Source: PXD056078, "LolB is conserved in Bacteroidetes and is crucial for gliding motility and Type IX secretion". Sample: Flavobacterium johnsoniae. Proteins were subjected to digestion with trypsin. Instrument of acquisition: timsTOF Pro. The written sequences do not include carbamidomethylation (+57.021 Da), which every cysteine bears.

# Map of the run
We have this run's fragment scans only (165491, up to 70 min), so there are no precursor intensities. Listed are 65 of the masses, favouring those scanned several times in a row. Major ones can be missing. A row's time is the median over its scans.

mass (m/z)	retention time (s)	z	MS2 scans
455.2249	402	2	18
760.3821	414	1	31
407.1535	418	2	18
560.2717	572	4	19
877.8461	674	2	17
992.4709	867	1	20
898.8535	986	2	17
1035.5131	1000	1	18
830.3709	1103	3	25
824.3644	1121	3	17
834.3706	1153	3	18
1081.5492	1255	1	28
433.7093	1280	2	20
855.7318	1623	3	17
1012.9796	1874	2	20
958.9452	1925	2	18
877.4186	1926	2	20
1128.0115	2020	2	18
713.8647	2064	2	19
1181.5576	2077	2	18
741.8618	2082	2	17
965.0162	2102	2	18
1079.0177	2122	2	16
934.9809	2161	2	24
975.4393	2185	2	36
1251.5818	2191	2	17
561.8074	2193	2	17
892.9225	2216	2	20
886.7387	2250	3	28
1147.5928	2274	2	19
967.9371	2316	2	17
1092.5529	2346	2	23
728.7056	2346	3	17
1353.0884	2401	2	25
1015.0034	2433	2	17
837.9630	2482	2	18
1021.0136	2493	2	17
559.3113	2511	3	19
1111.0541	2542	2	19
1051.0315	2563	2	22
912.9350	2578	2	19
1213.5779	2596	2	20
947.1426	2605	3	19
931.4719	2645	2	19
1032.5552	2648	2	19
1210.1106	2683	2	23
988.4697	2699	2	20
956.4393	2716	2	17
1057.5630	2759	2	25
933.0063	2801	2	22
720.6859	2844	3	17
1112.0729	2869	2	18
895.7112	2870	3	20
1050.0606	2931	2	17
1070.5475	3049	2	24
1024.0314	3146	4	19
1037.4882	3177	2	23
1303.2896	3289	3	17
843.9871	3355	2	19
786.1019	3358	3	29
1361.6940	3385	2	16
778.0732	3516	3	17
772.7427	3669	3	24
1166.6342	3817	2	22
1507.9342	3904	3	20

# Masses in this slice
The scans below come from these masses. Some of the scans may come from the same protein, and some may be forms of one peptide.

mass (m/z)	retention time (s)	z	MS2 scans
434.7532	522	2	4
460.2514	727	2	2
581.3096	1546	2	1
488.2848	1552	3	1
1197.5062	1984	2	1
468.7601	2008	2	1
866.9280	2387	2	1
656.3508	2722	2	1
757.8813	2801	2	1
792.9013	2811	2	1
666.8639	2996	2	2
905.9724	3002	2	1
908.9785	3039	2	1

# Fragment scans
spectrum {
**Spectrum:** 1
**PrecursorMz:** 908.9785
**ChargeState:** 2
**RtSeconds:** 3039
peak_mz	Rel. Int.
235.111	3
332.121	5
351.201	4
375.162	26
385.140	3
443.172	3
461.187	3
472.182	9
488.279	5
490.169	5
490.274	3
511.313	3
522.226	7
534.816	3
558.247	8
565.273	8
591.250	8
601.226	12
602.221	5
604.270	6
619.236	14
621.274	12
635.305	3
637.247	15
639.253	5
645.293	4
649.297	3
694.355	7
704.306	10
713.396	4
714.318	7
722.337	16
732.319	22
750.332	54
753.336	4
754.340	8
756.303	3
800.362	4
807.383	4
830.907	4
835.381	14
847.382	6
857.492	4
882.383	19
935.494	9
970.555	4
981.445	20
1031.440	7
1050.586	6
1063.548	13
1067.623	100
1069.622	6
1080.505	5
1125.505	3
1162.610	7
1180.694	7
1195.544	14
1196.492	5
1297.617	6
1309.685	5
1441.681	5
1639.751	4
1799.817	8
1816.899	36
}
Labelled peaks:
y9: 1067.623
b7: 750.332
b7-18: 732.319
a7: 722.337
b6: 637.247
b6-18: 619.236
y10: 1180.694
y9-17: 1050.586
b8: 847.382
b5: 490.169
y4: 488.279
y8: 970.555
y7: 857.492
b4-18: 385.140
Candidate: GTEDSFIPIQQILNNK [0.90]
From: Conserved hypothetical membrane protein (Fjoh_2450, A5FH48)
Looks chimeric with: GTDTFVDVVEGMQFDR, charge 2, m/z 908.42; its peaks: y4 565.273, y6 753.336, b8 835.381, y8 981.445, y10 1195.544, y12 1441.681

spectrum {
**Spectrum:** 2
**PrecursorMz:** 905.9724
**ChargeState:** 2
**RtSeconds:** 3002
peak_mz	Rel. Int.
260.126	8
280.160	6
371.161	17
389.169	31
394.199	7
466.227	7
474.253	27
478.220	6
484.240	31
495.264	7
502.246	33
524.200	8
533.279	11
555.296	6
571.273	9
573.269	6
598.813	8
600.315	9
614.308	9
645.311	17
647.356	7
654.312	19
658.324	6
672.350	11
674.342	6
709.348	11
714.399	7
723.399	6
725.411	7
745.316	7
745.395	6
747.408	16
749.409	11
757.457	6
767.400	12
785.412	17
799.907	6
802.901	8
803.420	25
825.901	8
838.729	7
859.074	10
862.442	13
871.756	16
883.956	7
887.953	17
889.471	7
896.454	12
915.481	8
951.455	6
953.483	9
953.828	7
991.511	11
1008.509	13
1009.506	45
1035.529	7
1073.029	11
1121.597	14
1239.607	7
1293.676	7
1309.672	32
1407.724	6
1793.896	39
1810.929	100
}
Labelled peaks:
precursor: 1810.929
b5: 502.246
y11: 1309.672
b5-18: 484.240
b4: 389.169
a5: 474.253
b8: 803.420
b4-18: 371.161
b8-18: 785.412
y6: 747.408
y9: 1121.597
y8: 1008.509
b6-18: 571.273
a3: 260.126
Candidate: TADTISTIFNTLQTER [0.90]
From: Conserved hypothetical membrane protein (Fjoh_2450, A5FH48)

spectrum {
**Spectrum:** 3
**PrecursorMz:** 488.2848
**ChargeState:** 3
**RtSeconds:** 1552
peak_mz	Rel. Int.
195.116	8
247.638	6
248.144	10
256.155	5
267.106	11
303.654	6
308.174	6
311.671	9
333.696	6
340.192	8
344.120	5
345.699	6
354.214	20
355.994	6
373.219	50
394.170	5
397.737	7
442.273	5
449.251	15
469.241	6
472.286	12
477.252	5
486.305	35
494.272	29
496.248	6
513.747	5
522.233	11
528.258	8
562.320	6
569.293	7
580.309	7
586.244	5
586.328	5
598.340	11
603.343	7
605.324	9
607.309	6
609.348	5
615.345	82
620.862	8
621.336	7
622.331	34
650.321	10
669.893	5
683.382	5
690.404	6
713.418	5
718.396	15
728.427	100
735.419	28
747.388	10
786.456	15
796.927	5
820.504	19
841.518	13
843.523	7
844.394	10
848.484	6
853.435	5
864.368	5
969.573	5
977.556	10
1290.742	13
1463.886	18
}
Labelled peaks:
y6: 728.427
y5: 615.345
y3: 373.219
y4: 486.305
b5: 622.331
b4: 494.272
b6: 735.419
a7: 820.504
b6-17: 718.396
y7: 841.518
b8: 977.556
b5(2+): 311.671
b3-17: 340.192
y5(2+): 308.174
b7: 848.484
b4(2+): 247.638
y8: 969.573
b4-17: 477.252
Candidate: KVEHQIIELPTR [0.99]
From: Transcriptional regulator, LacI family (SAMN05444388_101691, A0A1M6QD13)

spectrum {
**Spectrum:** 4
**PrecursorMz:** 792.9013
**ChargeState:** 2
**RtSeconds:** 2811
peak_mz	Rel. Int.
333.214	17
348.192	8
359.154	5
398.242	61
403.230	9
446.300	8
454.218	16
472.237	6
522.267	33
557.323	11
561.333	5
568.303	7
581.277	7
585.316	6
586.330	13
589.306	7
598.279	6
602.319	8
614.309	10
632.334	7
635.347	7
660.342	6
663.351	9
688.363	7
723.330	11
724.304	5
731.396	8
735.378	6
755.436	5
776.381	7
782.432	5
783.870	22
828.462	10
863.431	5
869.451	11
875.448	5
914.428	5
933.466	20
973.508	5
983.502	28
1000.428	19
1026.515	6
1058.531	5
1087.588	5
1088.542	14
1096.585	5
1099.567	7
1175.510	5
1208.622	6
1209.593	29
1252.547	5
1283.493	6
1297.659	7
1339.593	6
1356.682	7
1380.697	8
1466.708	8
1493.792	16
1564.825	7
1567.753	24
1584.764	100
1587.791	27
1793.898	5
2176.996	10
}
Labelled peaks:
y5: 522.267
y9: 983.502
y8: 869.451
b6: 602.319
y12: 1297.659
y6: 635.347
y10: 1096.585
y7: 782.432
Candidate: SSISNLNSFLGNFGK [0.85]

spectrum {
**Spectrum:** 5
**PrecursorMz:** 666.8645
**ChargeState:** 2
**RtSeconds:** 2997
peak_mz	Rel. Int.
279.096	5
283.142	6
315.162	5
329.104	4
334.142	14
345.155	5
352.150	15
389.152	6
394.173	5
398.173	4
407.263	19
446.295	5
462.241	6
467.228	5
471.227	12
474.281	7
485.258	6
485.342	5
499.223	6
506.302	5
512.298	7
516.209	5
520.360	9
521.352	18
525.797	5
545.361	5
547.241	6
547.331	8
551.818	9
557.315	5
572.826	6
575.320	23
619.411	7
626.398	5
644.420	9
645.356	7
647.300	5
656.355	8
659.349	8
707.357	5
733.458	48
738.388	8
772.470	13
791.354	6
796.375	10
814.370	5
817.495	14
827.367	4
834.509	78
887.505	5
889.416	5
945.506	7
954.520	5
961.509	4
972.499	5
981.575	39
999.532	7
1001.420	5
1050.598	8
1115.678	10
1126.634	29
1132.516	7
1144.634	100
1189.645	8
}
Labelled peaks:
y9: 1144.634
y7: 834.509
y6: 733.458
y8: 981.575
y9-18: 1126.634
y3: 407.263
b3: 352.150
b3-18: 334.142
y7-17: 817.495
y5: 619.411
b4: 499.223
y9(2+): 572.826
internal-SYF: 398.173
Candidate: TSYFTNVLFLK [0.99]
From: Conserved hypothetical membrane protein (Fjoh_2450, A5FH48)

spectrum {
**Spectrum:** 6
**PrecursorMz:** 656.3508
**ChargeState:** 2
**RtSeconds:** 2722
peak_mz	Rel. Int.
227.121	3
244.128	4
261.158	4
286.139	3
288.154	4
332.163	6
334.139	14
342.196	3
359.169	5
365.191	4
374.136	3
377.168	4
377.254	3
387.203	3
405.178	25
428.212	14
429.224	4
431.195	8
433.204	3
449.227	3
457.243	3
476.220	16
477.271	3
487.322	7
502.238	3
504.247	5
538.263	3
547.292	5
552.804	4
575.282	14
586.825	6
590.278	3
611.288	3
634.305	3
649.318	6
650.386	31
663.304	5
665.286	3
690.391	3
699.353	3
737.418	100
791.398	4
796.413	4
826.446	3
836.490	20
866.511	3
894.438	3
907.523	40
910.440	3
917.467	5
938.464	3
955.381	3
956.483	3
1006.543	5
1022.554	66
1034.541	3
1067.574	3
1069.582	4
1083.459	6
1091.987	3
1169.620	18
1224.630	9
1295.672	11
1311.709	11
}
Labelled peaks:
y6: 737.418
y9: 1022.554
y8: 907.523
y5: 650.386
b4: 405.178
y7: 836.490
y10: 1169.620
b5: 476.220
internal-AFD: 334.139
b6: 575.282
y4: 487.322
a6: 547.292
y2: 261.158
y2-17: 244.128
internal-SYLI: 477.271
b9: 938.464
internal-DAV: 286.139
Candidate: AAFDAVSYLINK [0.99]
From: Transcriptional regulator, LacI family (SAMN05444388_101691, A0A1M6QD13)

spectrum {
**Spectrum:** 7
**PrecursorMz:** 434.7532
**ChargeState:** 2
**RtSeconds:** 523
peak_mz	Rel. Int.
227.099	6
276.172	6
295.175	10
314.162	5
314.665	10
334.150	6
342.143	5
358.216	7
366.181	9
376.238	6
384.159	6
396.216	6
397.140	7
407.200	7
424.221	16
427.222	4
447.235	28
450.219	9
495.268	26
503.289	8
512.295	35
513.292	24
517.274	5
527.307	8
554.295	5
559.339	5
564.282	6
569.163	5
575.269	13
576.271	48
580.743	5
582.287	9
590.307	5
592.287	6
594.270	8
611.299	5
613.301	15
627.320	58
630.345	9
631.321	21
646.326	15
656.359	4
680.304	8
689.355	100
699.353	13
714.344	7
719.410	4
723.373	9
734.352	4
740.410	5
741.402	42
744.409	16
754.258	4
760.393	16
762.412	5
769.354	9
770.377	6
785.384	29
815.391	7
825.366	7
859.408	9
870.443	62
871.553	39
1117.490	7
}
Labelled peaks: nothing assigned
Candidate: unassigned

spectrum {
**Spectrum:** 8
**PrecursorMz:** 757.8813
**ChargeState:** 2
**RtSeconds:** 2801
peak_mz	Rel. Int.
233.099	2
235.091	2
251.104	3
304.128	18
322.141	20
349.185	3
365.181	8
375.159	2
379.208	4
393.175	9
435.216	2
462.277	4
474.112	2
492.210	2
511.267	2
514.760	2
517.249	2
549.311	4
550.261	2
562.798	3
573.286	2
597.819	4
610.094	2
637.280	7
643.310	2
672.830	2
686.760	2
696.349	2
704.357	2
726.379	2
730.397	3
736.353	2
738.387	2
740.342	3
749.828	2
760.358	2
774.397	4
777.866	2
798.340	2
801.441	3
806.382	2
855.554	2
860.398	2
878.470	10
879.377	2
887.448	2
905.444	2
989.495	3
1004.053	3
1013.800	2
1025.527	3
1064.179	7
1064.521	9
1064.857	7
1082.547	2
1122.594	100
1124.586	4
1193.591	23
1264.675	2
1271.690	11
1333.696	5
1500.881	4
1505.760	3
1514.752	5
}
Labelled peaks:
y10: 1122.594
b3: 322.141
b3-18: 304.128
y8: 878.470
b4: 393.175
a4: 365.181
y13-18: 1333.696
y5: 549.311
y4: 462.277
y9: 1025.527
b2: 251.104
y12: 1264.675
Candidate: YSAAPFELSSIMAK [0.99]
From: Conserved hypothetical membrane protein (Fjoh_2450, A5FH48)

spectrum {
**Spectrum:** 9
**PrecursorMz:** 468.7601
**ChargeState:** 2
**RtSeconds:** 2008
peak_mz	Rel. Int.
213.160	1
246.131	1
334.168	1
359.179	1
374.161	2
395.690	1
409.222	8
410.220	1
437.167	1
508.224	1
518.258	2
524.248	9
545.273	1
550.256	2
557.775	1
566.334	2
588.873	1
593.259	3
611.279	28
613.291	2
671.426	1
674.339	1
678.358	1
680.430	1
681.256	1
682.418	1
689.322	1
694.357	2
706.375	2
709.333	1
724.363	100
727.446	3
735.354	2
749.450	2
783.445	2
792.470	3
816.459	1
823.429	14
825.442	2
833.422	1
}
Labelled peaks:
y6: 724.363
y5: 611.279
y7: 823.429
y4: 524.248
y3: 409.222
internal-SDFS: 437.167
b2: 213.160
Candidate: LVLSDFSR [0.99]
From: Methylglutaconyl-CoA hydratase (SAMN05444388_111119, A0A1M5TFW1)

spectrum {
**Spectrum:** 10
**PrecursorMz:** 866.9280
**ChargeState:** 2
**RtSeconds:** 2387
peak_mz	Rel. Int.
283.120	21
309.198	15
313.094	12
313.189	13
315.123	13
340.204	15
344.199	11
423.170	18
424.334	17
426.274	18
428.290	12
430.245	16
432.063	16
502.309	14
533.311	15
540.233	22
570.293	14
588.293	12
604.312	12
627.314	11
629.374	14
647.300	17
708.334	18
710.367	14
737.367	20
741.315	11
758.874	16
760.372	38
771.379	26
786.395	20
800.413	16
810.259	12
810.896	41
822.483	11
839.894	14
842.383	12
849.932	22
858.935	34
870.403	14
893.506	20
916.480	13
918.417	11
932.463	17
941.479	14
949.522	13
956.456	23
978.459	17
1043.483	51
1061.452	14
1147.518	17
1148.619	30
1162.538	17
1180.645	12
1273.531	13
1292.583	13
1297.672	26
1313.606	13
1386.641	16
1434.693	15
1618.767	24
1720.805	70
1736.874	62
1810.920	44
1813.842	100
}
Labelled peaks: nothing assigned
Candidate: no confident match

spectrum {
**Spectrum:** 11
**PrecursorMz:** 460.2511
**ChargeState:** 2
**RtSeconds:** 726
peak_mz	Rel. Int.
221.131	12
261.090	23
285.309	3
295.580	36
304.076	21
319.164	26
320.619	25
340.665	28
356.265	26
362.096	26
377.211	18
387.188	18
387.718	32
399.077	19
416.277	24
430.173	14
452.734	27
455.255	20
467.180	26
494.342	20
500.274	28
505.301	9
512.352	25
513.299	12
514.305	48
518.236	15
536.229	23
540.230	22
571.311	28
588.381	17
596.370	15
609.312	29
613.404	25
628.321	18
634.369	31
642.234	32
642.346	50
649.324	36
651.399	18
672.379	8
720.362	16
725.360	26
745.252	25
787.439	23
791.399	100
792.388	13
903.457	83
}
Labelled peaks: nothing assigned
Candidate: no peptide assigned

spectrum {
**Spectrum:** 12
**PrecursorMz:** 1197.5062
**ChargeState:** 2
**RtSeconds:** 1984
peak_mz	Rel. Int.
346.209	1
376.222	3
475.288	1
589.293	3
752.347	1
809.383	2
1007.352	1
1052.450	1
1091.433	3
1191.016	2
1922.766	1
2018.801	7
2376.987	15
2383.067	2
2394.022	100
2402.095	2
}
Labelled peaks:
precursor: 2394.022
y17: 2018.801
b3: 376.222
y18(2+): 1091.433
y5: 589.293
y7: 809.383
y3: 346.209
b4: 475.288
y6: 752.347
Candidate: LVYVCDNNTDFEDGYENAQK [0.90]
From: Transcriptional regulator, LacI family (SAMN05444388_101691, A0A1M6QD13)

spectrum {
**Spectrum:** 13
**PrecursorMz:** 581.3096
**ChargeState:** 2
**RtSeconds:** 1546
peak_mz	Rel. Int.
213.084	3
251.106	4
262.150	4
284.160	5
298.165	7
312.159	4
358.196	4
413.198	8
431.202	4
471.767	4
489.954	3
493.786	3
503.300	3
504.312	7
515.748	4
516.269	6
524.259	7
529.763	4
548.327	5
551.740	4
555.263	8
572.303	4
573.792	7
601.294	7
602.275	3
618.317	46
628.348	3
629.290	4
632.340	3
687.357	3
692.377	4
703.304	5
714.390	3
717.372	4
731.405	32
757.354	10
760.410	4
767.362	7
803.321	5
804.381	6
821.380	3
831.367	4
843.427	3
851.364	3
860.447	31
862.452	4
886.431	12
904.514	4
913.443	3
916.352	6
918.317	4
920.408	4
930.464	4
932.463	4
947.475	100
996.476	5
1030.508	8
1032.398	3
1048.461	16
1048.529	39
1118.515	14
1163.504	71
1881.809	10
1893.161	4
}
Labelled peaks:
y8: 947.475
y5: 618.317
y9: 1048.529
y6: 731.405
y7: 860.447
y9-18: 1030.508
b4-18: 413.198
y5-17: 601.294
b3-18: 284.160
y8-17: 930.464
y2: 262.150
precursor-18(2+): 572.303
y7-17: 843.427
Candidate: LTSEINELSR [0.99]
From: Methylglutaconyl-CoA hydratase (SAMN05444388_111119, A0A1M5TFW1)

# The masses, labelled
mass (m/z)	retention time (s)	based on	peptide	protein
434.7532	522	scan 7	unlabelled	-
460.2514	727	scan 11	unlabelled	-
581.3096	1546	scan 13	LTSEINELSR	Methylglutaconyl-CoA hydratase (A0A1M5TFW1)
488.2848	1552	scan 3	KVEHQIIELPTR	Transcriptional regulator, LacI family (A0A1M6QD13)
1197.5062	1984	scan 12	LVYVCDNNTDFEDGYENAQK	Transcriptional regulator, LacI family (A0A1M6QD13)
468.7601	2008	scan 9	LVLSDFSR	Methylglutaconyl-CoA hydratase (A0A1M5TFW1)
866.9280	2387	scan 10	unlabelled	-
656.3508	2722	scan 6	AAFDAVSYLINK	Transcriptional regulator, LacI family (A0A1M6QD13)
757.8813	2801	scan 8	YSAAPFELSSIMAK	Conserved hypothetical membrane protein (A5FH48)
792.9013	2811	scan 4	SSISNLNSFLGNFGK	-
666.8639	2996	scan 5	TSYFTNVLFLK	Conserved hypothetical membrane protein (A5FH48)
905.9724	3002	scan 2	TADTISTIFNTLQTER	Conserved hypothetical membrane protein (A5FH48)
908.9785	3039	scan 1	GTEDSFIPIQQILNNK	Conserved hypothetical membrane protein (A5FH48)

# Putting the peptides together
- Scans 1, 2, 5 and 8: 4 peptides of Conserved hypothetical membrane protein (Fjoh_2450, A5FH48). These scans cover residues 31-41, 153-166, 531-546 and 597-612 of its 640 residues.
- Scans 3, 6 and 12: 3 peptides of Transcriptional regulator, LacI family (SAMN05444388_101691, A0A1M6QD13). These scans cover residues 167-178, 217-236 and 321-332 of its 341 residues.
- Scans 9 and 13: 2 peptides of Methylglutaconyl-CoA hydratase (SAMN05444388_111119, A0A1M5TFW1). These scans cover residues 39-48 and 239-246 of its 254 residues.